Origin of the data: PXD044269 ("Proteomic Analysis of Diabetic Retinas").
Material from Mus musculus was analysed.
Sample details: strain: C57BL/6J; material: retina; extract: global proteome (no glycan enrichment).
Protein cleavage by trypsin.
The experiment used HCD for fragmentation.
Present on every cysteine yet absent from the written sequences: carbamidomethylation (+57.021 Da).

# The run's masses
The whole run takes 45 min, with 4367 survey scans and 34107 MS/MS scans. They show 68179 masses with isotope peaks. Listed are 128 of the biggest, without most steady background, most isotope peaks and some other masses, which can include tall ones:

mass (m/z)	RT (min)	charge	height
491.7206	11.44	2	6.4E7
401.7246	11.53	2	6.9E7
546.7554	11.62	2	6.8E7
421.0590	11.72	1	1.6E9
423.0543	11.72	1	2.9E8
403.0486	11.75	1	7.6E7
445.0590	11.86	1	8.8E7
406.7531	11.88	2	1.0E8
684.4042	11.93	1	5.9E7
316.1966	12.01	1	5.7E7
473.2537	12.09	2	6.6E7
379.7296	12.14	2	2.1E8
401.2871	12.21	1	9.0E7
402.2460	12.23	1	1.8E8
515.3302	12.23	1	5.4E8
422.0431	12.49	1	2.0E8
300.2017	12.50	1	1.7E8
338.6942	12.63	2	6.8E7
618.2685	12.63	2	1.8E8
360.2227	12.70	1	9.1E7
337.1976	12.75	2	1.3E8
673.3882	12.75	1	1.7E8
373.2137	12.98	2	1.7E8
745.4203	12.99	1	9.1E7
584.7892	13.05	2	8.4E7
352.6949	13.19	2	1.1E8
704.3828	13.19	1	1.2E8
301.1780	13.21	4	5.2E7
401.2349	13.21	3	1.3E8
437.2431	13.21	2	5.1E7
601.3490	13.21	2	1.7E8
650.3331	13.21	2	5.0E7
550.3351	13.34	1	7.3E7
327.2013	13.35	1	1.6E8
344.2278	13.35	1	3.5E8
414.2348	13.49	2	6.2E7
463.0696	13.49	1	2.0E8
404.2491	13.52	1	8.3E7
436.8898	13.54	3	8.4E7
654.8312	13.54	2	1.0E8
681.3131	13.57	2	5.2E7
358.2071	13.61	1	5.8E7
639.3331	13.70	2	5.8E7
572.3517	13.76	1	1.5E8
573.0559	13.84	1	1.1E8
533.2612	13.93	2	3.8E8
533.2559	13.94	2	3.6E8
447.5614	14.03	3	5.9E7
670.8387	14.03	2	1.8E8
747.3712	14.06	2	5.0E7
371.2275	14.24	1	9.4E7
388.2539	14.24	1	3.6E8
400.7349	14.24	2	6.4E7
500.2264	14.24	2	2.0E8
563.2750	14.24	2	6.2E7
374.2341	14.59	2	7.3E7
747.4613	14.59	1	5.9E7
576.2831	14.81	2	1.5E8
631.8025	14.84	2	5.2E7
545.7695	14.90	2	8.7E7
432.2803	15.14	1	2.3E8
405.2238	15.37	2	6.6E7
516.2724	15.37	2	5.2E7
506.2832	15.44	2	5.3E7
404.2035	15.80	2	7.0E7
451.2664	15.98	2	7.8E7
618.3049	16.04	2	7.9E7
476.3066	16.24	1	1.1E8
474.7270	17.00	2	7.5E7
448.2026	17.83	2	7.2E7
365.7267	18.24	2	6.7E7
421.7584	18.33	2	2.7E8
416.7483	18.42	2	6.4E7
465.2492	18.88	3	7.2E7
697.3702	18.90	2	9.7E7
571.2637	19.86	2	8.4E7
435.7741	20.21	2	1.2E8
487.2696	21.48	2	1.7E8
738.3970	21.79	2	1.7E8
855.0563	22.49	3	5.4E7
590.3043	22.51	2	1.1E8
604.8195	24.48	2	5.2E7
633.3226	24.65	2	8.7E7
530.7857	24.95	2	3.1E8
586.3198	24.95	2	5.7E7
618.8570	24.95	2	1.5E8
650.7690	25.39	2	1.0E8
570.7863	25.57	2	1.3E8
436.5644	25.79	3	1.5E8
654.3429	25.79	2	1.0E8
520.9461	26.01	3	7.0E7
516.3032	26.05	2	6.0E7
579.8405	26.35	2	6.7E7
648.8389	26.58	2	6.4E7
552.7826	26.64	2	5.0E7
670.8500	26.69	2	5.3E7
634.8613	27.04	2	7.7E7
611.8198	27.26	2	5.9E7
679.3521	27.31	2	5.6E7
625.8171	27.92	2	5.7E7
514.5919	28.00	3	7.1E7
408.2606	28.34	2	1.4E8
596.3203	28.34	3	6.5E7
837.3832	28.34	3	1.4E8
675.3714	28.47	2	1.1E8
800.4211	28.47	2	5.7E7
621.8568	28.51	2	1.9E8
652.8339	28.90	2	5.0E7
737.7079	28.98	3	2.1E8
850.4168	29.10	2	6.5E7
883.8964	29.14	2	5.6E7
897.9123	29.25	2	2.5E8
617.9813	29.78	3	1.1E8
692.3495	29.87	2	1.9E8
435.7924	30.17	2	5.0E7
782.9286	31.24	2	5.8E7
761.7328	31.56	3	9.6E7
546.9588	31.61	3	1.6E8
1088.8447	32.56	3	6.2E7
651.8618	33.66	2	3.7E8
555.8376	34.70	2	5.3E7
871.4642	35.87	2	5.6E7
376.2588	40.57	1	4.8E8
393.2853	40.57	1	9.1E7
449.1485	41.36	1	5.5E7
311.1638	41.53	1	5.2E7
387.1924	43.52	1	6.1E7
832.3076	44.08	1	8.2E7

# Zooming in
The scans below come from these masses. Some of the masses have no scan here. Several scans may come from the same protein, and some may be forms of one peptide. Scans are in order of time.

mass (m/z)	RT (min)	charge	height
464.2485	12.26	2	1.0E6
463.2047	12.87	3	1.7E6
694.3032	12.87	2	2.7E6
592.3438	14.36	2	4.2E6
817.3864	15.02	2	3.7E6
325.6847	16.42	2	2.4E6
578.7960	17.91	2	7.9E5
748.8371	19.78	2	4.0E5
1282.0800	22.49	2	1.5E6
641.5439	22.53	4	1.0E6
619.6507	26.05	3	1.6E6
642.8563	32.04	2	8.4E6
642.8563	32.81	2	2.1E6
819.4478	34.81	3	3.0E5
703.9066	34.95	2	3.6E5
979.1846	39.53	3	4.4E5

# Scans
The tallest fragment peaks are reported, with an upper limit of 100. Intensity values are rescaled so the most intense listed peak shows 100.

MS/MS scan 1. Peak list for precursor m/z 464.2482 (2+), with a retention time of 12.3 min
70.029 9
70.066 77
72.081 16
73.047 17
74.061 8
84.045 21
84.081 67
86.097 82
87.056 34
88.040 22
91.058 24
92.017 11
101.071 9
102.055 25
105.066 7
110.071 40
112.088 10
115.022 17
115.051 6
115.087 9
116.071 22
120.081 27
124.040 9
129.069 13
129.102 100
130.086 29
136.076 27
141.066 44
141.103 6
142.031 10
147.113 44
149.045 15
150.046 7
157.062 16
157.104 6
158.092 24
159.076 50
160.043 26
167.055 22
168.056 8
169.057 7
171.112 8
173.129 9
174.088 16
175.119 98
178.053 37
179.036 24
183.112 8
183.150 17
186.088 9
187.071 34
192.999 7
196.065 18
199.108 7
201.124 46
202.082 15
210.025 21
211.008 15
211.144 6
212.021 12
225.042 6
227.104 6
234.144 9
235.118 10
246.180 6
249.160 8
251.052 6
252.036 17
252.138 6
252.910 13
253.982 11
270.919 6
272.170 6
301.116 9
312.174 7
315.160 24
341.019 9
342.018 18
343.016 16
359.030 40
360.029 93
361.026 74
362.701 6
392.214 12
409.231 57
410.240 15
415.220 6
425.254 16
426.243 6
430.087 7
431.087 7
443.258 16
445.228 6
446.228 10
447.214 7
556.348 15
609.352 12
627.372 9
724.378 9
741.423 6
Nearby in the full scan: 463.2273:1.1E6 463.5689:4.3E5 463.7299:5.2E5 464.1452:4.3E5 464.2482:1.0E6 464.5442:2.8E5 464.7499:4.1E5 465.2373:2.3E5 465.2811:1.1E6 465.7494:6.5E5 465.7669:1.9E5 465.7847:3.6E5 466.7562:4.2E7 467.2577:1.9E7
Top hit: GENALKD(-18.01)AK
Certainty: more likely than not
Explained peaks: 147.113 is y1; 315.160 is y3; 443.258 is y4; 556.348 is y5; 627.372 is y6; 741.423 is y7; 187.071 is b2; 301.116 is b3; 129.102 is y1-H2O; 130.086 is y1-NH3; 201.124 is y2-NH3; 425.254 is y4-H2O; 362.701 is y7-NH3 2+; 159.076 is a2; 84.045 is Imm-E-H2O; 84.081 is Imm-K-NH3; 86.097 is Imm-L/I; 87.056 is Imm-N; 102.055 is Imm-E

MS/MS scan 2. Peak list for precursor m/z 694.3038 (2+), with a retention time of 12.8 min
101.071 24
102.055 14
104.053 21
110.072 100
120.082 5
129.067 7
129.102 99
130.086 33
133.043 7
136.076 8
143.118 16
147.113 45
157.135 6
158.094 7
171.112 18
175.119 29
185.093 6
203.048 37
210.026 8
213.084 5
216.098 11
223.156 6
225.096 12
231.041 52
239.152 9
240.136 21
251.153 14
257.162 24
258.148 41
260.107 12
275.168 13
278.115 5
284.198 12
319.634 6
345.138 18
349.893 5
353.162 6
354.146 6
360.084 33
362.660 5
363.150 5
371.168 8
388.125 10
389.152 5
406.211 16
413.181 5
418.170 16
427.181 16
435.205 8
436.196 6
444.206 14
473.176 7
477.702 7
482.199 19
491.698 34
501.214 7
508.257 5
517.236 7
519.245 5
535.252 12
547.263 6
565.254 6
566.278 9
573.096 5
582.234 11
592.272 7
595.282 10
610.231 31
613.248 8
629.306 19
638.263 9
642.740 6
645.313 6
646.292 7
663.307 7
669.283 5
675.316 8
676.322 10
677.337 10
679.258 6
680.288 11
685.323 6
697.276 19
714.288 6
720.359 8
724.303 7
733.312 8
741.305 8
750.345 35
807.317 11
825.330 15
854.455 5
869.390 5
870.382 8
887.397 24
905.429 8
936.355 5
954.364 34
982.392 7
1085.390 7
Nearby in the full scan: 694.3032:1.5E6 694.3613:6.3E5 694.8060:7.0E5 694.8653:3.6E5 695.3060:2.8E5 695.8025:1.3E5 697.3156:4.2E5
Top hit: M(+15.99)E(-18.01)ELHSQEMQK
Certainty: about even
Other contenders: M(+15.99)EE(-18.01)LHSQEMQK, about even
The doubt is over which residue is modified.
Explained peaks, assuming the first: 147.113 is y1; 275.168 is y2; 406.211 is y3; 535.252 is y4; 663.307 is y5; 750.345 is y6; 887.397 is y7; 444.206 is y7 2+; 638.263 is b5; 319.634 is b5 2+; 363.150 is b6 2+; 427.181 is b7 2+; 982.392 is b8; 491.698 is b8 2+; 129.102 is y1-H2O; 130.086 is y1-NH3; 257.162 is y2-H2O; 258.148 is y2-NH3; 517.236 is y4-H2O; 645.313 is y5-H2O; 646.292 is y5-NH3; 733.312 is y6-NH3; 869.390 is y7-H2O; 870.382 is y7-NH3; 435.205 is y7-H2O 2+; 354.146 is b6-H2O 2+; 418.170 is b7-H2O 2+; 345.138 is SQE internal; 389.152 is QEM internal; 482.199 is HSQE internal; 101.071 is Imm-Q; 102.055 is Imm-E; 104.053 is Imm-M; 110.072 is Imm-H

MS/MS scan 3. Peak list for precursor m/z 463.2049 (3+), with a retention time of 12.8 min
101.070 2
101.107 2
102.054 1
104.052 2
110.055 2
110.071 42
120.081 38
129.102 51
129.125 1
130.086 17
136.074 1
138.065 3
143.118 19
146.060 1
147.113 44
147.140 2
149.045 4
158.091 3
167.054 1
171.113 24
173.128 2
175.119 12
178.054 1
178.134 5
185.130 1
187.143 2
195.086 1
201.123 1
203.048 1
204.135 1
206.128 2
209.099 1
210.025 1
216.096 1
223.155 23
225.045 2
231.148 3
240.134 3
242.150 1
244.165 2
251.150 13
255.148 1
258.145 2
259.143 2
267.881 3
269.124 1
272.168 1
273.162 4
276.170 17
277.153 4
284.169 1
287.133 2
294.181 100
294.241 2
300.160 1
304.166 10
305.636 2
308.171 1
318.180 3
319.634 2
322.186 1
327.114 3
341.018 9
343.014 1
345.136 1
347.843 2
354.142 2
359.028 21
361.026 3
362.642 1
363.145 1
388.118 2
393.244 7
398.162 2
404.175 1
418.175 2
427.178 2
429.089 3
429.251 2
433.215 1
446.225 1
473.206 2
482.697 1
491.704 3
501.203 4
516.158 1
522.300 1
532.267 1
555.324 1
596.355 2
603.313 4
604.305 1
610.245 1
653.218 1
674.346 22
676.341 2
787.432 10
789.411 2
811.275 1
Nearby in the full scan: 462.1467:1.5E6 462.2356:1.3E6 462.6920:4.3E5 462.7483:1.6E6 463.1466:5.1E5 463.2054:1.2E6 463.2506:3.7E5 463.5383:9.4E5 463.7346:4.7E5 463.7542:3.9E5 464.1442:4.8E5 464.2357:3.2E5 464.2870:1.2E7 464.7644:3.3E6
Top hit: M(+15.99)E(-18.01)ELHSQEMQK
Certainty: about even
Other contenders: M(+15.99)EE(-18.01)LHSQEMQK, about even
The doubt is over which residue is modified.
Explained peaks, assuming the first: 147.113 is y1; 388.118 is b3; 501.203 is b4; 319.634 is b5 2+; 363.145 is b6 2+; 427.178 is b7 2+; 491.704 is b8 2+; 129.102 is y1-H2O; 130.086 is y1-NH3; 258.145 is y2-NH3; 354.142 is b6-H2O 2+; 418.175 is b7-H2O 2+; 482.697 is b8-H2O 2+; 473.206 is a4; 101.070 is Imm-Q; 101.107 is Imm-K; 102.054 is Imm-E; 104.052 is Imm-M; 110.071 is Imm-H

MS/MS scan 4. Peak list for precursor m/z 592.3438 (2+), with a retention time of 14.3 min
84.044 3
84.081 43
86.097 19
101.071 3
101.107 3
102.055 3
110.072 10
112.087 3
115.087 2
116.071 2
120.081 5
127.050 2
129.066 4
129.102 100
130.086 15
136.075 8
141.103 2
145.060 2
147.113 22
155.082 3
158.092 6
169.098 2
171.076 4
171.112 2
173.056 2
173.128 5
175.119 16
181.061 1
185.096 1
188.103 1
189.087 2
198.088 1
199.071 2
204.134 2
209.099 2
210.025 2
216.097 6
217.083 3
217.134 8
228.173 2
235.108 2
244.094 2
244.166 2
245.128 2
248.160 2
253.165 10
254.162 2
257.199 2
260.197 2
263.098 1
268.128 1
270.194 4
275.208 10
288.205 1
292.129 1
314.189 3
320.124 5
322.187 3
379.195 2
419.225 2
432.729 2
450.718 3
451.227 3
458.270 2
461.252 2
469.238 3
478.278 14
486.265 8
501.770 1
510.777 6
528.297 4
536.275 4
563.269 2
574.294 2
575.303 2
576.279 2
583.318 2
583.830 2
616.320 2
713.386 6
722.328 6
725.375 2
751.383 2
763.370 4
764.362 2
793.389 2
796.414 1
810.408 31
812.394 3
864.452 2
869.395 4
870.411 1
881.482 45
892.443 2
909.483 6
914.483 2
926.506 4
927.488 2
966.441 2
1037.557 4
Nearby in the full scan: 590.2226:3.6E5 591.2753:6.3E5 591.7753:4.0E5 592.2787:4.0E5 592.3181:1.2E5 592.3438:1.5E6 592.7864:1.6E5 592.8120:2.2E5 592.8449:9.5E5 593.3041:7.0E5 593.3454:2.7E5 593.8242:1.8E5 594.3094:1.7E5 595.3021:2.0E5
Top hit: unidentified

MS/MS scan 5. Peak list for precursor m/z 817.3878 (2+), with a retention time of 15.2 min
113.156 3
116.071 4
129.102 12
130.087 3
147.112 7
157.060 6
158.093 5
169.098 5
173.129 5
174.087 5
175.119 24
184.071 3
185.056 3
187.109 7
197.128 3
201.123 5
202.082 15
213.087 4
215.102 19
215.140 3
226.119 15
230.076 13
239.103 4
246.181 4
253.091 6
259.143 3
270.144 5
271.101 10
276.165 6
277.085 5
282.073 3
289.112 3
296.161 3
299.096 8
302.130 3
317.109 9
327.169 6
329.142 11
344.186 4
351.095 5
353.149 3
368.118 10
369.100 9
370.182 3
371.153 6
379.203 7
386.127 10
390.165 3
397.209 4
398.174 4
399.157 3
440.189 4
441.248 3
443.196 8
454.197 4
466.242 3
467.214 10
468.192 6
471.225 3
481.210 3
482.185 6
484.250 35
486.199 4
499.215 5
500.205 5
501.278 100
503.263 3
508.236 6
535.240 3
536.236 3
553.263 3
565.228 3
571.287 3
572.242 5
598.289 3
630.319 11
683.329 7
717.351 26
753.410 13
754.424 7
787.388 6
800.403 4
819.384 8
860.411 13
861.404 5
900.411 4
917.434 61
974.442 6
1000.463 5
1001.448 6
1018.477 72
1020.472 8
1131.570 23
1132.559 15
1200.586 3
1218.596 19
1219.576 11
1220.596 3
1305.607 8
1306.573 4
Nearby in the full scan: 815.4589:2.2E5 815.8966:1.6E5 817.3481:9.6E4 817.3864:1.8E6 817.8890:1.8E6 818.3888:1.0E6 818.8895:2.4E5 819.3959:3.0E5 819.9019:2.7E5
Top hit: no confident match

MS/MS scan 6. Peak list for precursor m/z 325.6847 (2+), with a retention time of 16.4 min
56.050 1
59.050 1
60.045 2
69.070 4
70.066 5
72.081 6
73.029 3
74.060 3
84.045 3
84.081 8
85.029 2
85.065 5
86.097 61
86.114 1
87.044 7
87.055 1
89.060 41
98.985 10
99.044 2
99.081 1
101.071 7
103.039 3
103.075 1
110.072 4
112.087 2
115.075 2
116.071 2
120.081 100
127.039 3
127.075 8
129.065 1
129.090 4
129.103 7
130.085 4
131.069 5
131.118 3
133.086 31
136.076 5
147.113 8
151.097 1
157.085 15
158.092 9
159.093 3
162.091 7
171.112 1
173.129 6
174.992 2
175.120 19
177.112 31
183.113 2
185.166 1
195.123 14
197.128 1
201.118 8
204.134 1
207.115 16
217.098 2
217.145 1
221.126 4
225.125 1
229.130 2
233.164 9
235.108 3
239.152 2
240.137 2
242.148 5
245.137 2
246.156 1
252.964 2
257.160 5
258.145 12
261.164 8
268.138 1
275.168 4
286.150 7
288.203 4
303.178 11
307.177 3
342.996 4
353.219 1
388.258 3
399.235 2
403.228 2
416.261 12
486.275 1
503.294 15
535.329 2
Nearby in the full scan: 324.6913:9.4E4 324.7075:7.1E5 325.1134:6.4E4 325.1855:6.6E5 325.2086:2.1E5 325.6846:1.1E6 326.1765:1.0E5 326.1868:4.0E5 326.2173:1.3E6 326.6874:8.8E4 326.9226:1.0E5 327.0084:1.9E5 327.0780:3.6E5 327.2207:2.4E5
Top hit: no reliable match

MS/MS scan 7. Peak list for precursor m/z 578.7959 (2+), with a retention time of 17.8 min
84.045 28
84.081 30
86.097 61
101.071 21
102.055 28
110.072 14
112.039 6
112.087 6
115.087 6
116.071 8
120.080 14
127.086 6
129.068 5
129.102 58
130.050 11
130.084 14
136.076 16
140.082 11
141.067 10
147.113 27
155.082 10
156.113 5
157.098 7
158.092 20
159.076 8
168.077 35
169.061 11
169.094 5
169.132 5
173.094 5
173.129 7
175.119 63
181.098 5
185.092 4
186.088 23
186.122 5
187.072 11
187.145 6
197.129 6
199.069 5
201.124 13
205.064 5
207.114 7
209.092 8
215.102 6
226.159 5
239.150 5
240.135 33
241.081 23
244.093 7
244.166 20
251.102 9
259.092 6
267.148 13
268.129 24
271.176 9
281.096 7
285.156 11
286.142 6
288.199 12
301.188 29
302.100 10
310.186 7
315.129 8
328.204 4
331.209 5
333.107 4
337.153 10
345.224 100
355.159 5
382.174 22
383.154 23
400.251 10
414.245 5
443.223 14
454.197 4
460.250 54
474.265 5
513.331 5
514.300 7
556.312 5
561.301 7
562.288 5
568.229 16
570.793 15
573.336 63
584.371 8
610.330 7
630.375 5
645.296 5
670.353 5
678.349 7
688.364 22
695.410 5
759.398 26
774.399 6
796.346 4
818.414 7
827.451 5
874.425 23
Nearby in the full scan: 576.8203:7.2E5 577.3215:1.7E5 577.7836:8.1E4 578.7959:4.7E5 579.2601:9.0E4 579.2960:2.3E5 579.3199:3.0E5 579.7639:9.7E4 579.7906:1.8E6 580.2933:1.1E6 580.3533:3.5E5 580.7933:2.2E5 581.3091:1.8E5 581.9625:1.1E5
Top hit: (+42.01)-SEADQALVGPK
Certainty: almost certain
Explained peaks: 147.113 is y1; 244.166 is y2; 301.188 is y3; 400.251 is y4; 513.331 is y5; 584.371 is y6; 827.451 is y8; 130.050 is b1; 259.092 is b2; 129.102 is y1-H2O; 130.084 is y1-NH3; 695.410 is y7-NH3; 241.081 is b2-H2O; 102.055 is a1; 84.045 is Imm-E-H2O; 84.081 is Imm-K-NH3; 86.097 is Imm-L/I; 101.071 is Imm-Q

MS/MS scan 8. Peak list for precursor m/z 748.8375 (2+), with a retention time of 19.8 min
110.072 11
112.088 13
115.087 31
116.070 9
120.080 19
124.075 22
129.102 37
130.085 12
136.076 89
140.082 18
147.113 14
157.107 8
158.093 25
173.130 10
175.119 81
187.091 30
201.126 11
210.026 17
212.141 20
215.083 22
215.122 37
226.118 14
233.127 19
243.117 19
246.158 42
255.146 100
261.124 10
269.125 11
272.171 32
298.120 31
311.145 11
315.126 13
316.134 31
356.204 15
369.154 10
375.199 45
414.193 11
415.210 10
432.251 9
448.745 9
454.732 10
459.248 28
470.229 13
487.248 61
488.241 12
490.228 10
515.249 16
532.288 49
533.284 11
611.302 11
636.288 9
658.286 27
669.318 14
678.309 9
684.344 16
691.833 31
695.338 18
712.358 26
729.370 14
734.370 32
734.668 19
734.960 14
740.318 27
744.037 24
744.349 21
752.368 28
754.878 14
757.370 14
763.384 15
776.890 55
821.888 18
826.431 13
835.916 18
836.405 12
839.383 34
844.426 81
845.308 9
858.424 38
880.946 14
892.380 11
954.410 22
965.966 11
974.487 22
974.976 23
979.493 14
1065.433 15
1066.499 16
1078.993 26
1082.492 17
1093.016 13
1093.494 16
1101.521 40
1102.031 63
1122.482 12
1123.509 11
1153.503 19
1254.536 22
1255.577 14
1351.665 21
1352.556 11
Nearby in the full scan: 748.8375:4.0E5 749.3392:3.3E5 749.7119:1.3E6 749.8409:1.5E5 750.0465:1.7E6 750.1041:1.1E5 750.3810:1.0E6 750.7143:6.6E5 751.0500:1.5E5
Top hit: M(+15.99)LT(-18.01)AQDVSYDEAR
Certainty: highly likely
Explained peaks: 175.119 is y1; 246.158 is y2; 375.199 is y3; 490.228 is y4; 740.318 is y6; 839.383 is y7; 954.410 is y8; 1082.492 is y9; 1153.503 is y10; 261.124 is b2; 658.286 is b6; 757.370 is b7; 1122.482 is b10; 157.107 is y1-H2O; 158.093 is y1-NH3; 1065.433 is y9-NH3; 243.117 is b2-H2O; 112.088 is Imm-R-NH3; 136.076 is Imm-Y

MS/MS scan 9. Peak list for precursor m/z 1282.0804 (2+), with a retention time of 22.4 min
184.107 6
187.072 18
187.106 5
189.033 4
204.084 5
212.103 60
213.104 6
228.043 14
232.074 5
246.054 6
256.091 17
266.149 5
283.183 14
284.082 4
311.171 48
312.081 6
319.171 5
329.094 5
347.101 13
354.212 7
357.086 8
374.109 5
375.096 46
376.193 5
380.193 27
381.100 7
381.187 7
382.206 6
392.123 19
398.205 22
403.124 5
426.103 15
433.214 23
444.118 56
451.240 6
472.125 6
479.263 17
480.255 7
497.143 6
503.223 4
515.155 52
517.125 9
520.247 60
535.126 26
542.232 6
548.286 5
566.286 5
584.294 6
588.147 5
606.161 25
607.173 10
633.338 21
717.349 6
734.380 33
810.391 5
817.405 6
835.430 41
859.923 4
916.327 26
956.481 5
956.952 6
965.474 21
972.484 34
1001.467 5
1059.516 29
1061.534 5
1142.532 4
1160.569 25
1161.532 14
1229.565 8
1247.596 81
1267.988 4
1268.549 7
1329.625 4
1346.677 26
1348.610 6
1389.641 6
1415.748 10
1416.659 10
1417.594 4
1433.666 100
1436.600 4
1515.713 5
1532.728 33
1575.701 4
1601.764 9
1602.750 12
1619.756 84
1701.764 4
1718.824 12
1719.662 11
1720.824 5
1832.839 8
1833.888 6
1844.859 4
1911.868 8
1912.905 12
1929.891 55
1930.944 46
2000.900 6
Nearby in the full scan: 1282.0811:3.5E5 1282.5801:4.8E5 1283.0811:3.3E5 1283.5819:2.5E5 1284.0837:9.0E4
Top hit: M(+15.99)SGE(-18.01)CAPNVSVSVSTSHTTISGGGSR
Certainty: about even
Other contenders: M(+15.99)S(-18.01)GECAPNVSVSVSTSHTTISGGGSR, less likely
The doubt is over which residue is modified.
Explained peaks, assuming the first: 319.171 is y3; 376.193 is y4; 433.214 is y5; 520.247 is y6; 633.338 is y7; 734.380 is y8; 835.430 is y9; 972.484 is y10; 1059.516 is y11; 1160.569 is y12; 1247.596 is y13; 1346.677 is y14; 717.349 is y15 2+; 810.391 is y17 2+; 859.923 is y18 2+; 965.474 is y20 2+; 403.124 is b4; 503.223 is y6-NH3; 817.405 is y9-H2O; 1142.532 is y12-H2O; 1229.565 is y13-H2O; 1329.625 is y14-NH3; 1416.659 is y15-NH3; 1515.713 is y16-NH3; 1601.764 is y17-H2O; 1602.750 is y17-NH3; 1912.905 is y20-NH3; 956.481 is y20-H2O 2+; 256.091 is SGE(-18.01) internal; 311.171 is PNV internal; 382.206 is APNV internal; 398.205 is PNVS internal

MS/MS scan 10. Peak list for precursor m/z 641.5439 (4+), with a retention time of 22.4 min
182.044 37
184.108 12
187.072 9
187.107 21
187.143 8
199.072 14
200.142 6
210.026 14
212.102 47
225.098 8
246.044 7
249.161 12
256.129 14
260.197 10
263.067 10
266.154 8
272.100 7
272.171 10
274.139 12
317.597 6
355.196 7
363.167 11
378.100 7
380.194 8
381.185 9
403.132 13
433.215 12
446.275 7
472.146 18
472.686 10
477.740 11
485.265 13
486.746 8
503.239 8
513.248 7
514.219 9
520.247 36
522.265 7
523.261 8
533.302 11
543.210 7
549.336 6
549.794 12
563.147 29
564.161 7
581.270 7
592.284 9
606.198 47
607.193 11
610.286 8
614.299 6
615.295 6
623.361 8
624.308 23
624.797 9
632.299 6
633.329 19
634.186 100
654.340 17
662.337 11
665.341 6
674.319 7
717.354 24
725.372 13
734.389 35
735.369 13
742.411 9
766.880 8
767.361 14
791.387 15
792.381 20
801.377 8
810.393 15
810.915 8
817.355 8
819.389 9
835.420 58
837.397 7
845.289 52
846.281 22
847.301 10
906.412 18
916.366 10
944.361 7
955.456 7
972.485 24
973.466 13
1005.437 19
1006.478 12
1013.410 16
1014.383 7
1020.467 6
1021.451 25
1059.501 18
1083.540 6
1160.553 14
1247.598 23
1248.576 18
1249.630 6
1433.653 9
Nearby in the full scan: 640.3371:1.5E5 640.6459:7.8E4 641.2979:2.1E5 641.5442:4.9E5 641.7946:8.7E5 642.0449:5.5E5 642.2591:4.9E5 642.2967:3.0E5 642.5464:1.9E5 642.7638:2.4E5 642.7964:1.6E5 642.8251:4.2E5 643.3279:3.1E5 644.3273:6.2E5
Top hit: M(+15.99)SGE(-18.01)CAPNVSVSVSTSHTTISGGGSR
Certainty: about even
Other contenders: M(+15.99)S(-18.01)GECAPNVSVSVSTSHTTISGGGSR, about even
The doubt is over which residue is modified.
Explained peaks, assuming the first: 433.215 is y5; 520.247 is y6; 633.329 is y7; 734.389 is y8; 835.420 is y9; 972.485 is y10; 486.746 is y10 2+; 1059.501 is y11; 1160.553 is y12; 1247.598 is y13; 624.308 is y13 2+; 717.354 is y15 2+; 766.880 is y16 2+; 810.393 is y17 2+; 403.132 is b4; 634.186 is b6; 845.289 is b8; 944.361 is b9; 955.456 is y10-NH3; 477.740 is y10-H2O 2+; 615.295 is y13-H2O 2+; 1014.383 is b10-NH3; 606.198 is a6; 916.366 is a9; 256.129 is SVS-H2O internal; 274.139 is SVS internal

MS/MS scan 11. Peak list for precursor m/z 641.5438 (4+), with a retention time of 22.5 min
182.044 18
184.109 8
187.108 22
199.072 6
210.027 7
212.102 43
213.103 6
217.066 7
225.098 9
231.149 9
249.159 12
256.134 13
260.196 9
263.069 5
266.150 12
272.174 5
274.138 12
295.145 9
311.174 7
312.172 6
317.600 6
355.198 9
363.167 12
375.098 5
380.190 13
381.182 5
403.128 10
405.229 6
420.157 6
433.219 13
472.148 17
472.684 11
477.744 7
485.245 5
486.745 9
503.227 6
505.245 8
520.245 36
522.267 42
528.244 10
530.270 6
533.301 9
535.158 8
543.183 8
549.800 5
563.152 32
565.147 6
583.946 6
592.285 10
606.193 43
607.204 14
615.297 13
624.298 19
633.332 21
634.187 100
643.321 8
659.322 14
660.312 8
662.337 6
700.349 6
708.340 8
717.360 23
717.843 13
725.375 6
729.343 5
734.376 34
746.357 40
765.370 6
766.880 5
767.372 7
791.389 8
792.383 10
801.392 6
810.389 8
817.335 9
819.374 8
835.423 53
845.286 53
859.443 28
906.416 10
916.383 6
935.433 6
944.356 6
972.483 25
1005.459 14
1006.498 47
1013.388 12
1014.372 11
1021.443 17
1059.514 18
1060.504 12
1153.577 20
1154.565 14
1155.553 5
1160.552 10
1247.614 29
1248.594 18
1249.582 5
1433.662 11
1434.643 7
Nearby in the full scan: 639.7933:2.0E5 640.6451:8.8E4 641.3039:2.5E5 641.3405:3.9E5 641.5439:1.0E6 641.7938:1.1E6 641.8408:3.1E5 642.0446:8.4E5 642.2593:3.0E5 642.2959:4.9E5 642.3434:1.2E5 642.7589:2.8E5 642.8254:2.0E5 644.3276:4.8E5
Top hit: M(+15.99)S(-18.01)GECAPNVSVSVSTSHTTISGGGSR
Certainty: about even
Other contenders: M(+15.99)SGE(-18.01)CAPNVSVSVSTSHTTISGGGSR, about even
The doubt is over which residue is modified.
Explained peaks, assuming the first: 433.219 is y5; 520.245 is y6; 633.332 is y7; 734.376 is y8; 835.423 is y9; 972.483 is y10; 486.745 is y10 2+; 1059.514 is y11; 530.270 is y11 2+; 1160.552 is y12; 1247.614 is y13; 624.298 is y13 2+; 717.360 is y15 2+; 766.880 is y16 2+; 810.389 is y17 2+; 217.066 is b2; 403.128 is b4; 563.152 is b5; 634.187 is b6; 845.286 is b8; 944.356 is b9; 503.227 is y6-NH3; 477.744 is y10-H2O 2+; 615.297 is y13-H2O 2+; 708.340 is y15-H2O 2+; 801.392 is y17-H2O 2+; 1013.388 is b10-H2O; 1014.372 is b10-NH3; 535.158 is a5; 184.109 is PN-CO internal; 187.108 is VS internal; 212.102 is PN internal; 225.098 is SH internal; 274.138 is SVS internal

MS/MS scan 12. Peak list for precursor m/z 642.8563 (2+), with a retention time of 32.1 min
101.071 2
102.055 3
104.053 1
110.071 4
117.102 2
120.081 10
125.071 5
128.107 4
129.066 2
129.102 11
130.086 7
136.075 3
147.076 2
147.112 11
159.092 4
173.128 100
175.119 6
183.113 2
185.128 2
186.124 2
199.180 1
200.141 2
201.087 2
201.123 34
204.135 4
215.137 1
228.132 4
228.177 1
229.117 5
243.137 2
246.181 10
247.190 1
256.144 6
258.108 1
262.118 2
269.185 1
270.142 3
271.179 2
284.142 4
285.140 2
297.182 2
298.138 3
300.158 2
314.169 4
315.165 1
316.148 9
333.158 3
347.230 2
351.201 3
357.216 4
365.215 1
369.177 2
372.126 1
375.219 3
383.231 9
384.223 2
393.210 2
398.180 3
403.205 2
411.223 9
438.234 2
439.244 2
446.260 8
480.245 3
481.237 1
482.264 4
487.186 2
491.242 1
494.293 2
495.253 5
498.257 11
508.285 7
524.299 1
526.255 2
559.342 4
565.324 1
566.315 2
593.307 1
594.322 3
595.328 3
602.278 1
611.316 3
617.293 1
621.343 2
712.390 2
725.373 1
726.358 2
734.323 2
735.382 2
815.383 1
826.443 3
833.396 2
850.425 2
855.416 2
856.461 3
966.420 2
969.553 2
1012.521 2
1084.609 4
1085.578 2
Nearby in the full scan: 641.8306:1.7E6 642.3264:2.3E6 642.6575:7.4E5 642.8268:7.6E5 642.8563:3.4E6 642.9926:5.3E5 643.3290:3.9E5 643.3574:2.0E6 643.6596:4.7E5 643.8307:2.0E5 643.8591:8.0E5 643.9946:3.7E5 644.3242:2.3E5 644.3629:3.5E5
Top hit: SLDLD(-18.01)SIIAEVK
Certainty: about even
Other contenders: SLDLDS(-18.01)IIAEVK, less likely; SLD(-18.01)LDSIIAEVK, less likely
The doubt is over which residue is modified.
Explained peaks, assuming the first: 147.112 is y1; 246.181 is y2; 375.219 is y3; 446.260 is y4; 559.342 is y5; 856.461 is y8; 969.553 is y9; 1084.609 is y10; 201.123 is b2; 316.148 is b3; 526.255 is b5; 726.358 is b7; 129.102 is y1-H2O; 130.086 is y1-NH3; 357.216 is y3-H2O; 183.113 is b2-H2O; 298.138 is b3-H2O; 411.223 is b4-H2O; 173.128 is a2; 498.257 is a5; 185.128 is IA internal; 201.087 is AE internal; 229.117 is LD internal; 314.169 is IAE internal; 102.055 is Imm-E

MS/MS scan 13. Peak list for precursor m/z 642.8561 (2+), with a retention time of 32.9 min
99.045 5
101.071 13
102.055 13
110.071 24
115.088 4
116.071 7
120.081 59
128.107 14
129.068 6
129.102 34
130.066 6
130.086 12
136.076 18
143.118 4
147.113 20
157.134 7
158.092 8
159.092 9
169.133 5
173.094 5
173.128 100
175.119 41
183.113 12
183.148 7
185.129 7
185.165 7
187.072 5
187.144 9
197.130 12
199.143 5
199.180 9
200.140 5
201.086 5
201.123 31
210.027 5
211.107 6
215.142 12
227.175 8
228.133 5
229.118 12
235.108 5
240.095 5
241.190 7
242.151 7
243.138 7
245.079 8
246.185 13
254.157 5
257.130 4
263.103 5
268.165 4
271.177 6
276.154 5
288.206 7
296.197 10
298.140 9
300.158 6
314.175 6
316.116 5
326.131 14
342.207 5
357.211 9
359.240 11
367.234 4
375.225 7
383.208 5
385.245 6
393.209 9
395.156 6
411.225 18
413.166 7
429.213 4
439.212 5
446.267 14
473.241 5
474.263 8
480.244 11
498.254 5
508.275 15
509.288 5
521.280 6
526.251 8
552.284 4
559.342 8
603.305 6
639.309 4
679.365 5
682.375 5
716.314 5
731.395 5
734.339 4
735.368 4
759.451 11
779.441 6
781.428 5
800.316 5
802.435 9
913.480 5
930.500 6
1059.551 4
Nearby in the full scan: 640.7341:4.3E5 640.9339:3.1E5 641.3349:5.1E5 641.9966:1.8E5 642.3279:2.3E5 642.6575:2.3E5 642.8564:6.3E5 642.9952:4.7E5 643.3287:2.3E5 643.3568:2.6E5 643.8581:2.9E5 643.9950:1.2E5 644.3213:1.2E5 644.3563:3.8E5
Top hit: SLD(-18.01)LDSIIAEVK
Certainty: more likely than not
Other contenders: SLDLD(-18.01)SIIAEVK, less likely
The doubt is over which residue is modified.
Explained peaks, assuming the first: 147.113 is y1; 246.185 is y2; 375.225 is y3; 446.267 is y4; 559.342 is y5; 759.451 is y7; 201.123 is b2; 298.140 is b3; 411.225 is b4; 526.251 is b5; 129.102 is y1-H2O; 130.086 is y1-NH3; 357.211 is y3-H2O; 183.113 is b2-H2O; 393.209 is b4-H2O; 173.128 is a2; 498.254 is a5; 300.158 is AEV internal; 385.245 is SIIA internal; 413.166 is D(-18.01)LDS internal; 102.055 is Imm-E

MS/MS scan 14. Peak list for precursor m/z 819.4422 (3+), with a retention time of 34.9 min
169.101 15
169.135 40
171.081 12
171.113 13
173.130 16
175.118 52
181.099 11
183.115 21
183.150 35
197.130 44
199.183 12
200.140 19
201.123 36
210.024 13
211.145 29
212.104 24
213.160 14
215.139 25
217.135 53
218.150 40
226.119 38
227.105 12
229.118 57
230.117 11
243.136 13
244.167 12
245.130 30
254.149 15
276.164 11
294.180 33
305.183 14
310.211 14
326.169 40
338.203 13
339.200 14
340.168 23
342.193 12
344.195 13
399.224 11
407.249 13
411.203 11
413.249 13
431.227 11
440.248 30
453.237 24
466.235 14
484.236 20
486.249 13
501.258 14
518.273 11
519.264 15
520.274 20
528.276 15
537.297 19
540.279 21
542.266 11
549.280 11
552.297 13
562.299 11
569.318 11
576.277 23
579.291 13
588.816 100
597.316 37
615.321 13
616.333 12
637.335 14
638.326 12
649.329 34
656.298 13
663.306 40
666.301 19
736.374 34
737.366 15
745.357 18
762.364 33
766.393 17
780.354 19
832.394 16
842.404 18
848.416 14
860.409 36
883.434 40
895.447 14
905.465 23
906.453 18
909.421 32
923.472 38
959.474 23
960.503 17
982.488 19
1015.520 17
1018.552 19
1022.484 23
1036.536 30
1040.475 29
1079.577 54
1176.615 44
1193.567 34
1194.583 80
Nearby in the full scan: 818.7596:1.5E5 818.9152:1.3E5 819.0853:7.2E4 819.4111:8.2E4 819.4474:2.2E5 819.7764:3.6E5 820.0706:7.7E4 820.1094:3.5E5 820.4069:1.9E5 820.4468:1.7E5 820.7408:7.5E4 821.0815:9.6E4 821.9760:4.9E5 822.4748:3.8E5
Top hit: LPQTPLDTGIPFPPVFSSSSAVAK
Certainty: highly likely
Explained peaks: 218.150 is y2; 736.374 is y8; 883.434 is y9; 1079.577 is y11; 540.279 is y11 2+; 1176.615 is y12; 588.816 is y12 2+; 960.503 is y19 2+; 211.145 is b2; 339.200 is b3; 440.248 is b4; 537.297 is b5; 923.472 is b9; 200.140 is y2-H2O; 201.123 is y2-NH3; 895.447 is y18-NH3 2+; 520.274 is b5-NH3; 905.465 is b9-H2O; 906.453 is b9-NH3; 1018.552 is b10-H2O; 183.150 is a2; 294.180 is PPV internal; 326.169 is PLD internal; 344.195 is PVF internal; 431.227 is PVFS internal; 484.236 is PLDTG internal; 528.276 is PPVFS internal; 597.316 is PLDTGI internal

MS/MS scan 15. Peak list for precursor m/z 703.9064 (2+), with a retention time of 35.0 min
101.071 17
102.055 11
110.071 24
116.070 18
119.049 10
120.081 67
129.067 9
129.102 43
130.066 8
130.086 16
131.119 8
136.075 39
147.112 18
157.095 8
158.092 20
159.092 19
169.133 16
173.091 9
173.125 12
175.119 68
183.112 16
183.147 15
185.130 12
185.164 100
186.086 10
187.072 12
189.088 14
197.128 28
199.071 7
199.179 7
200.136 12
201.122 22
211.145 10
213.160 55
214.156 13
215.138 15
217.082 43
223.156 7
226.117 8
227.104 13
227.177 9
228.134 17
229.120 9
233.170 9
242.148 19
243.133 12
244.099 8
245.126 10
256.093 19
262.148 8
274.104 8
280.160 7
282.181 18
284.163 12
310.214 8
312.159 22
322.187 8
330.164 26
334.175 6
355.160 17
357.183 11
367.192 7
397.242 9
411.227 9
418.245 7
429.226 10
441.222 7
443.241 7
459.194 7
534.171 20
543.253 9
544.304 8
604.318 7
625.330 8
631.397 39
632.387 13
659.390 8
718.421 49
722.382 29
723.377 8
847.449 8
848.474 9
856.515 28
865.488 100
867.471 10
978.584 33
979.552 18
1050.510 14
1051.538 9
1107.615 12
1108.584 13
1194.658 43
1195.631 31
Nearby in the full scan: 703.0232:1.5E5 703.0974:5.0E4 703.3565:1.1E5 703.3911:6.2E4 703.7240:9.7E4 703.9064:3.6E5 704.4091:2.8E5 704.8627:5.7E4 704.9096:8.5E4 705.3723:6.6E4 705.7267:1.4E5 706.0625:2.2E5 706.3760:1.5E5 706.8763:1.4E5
Top hit: VLSEIFSPVLFR
Certainty: almost certain
Explained peaks: 175.119 is y1; 322.187 is y2; 631.397 is y5; 718.421 is y6; 865.488 is y7; 978.584 is y8; 1107.615 is y9; 1194.658 is y10; 213.160 is b2; 429.226 is b4; 158.092 is y1-NH3; 418.245 is y3-NH3; 848.474 is y7-NH3; 282.181 is b3-H2O; 411.227 is b4-H2O; 185.164 is a2; 310.214 is PVL internal; 330.164 is LSE internal; 397.242 is SPVL internal; 102.055 is Imm-E; 120.081 is Imm-F

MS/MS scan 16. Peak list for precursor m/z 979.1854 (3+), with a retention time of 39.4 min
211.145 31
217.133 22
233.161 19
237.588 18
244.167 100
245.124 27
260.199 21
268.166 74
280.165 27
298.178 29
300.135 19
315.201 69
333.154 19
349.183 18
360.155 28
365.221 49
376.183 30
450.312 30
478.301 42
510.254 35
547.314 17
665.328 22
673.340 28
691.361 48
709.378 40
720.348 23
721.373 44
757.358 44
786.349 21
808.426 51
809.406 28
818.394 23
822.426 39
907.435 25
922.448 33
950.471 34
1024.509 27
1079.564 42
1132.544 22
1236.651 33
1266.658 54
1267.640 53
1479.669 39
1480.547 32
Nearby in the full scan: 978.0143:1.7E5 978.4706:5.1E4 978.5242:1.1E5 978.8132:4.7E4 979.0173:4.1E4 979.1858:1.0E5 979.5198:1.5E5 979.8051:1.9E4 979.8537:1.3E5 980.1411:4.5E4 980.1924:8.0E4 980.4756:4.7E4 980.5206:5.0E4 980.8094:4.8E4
Top hit: (+26.02)-LGAPISSGLSDLFDLTSGVGTLSGSYVAPK
Certainty: about even
Explained peaks: 244.167 is y2; 315.201 is y3; 808.426 is y8; 1079.564 is y11; 268.166 is b3; 365.221 is b4; 478.301 is b5; 709.378 is b8; 298.178 is y3-NH3; 547.314 is b6-H2O; 1266.658 is b13-H2O; 376.183 is DLF internal

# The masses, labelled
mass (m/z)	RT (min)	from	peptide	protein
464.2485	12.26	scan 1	GENALKD(-18.01)AK (uncertain)	KRT1 of Homo sapiens (or a close relative), a contaminant, if the peptide is right
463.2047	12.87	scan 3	M(+15.99)E(-18.01)ELHSQEMQK (site uncertain)	Sfpq
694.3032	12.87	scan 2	M(+15.99)E(-18.01)ELHSQEMQK (site uncertain)	Sfpq
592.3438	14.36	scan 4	unlabelled	-
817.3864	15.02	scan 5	unlabelled	-
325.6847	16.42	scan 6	unlabelled	-
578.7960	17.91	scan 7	(+42.01)-SEADQALVGPK	Gtf3c4
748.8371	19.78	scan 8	M(+15.99)LT(-18.01)AQDVSYDEAR	Sptbn2
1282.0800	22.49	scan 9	M(+15.99)SGE(-18.01)CAPNVSVSVSTSHTTISGGGSR (site uncertain)	KRT1 of Homo sapiens (or a close relative), a contaminant
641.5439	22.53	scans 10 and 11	M(+15.99)SGE(-18.01)CAPNVSVSVSTSHTTISGGGSR (site uncertain)	KRT1 of Homo sapiens (or a close relative), a contaminant
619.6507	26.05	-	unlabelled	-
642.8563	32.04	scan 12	SLDLD(-18.01)SIIAEVK (uncertain)	KRT1 of Homo sapiens (or a close relative), a contaminant, if the peptide is right
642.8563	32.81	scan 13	SLD(-18.01)LDSIIAEVK (site uncertain)	KRT1 of Homo sapiens (or a close relative), a contaminant
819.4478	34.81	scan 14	LPQTPLDTGIPFPPVFSSSSAVAK	Kdm3b
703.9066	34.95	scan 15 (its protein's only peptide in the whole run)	VLSEIFSPVLFR	Pik3r1 (rests on one peptide)
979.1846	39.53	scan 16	(+26.02)-LGAPISSGLSDLFDLTSGVGTLSGSYVAPK (only a guess)	Ap1b1, if the peptide is right

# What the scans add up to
- Scans 9, 10, 11 and 13: 2 peptides of Keratin, type II cytoskeletal 1 (KRT1, P04264, Homo sapiens), a common contaminant. These scans cover residues 344-355 and 493-518 of its 644 residues. 1 of the peptides could also come from a close relative. Scans 1 and 12 may belong here too.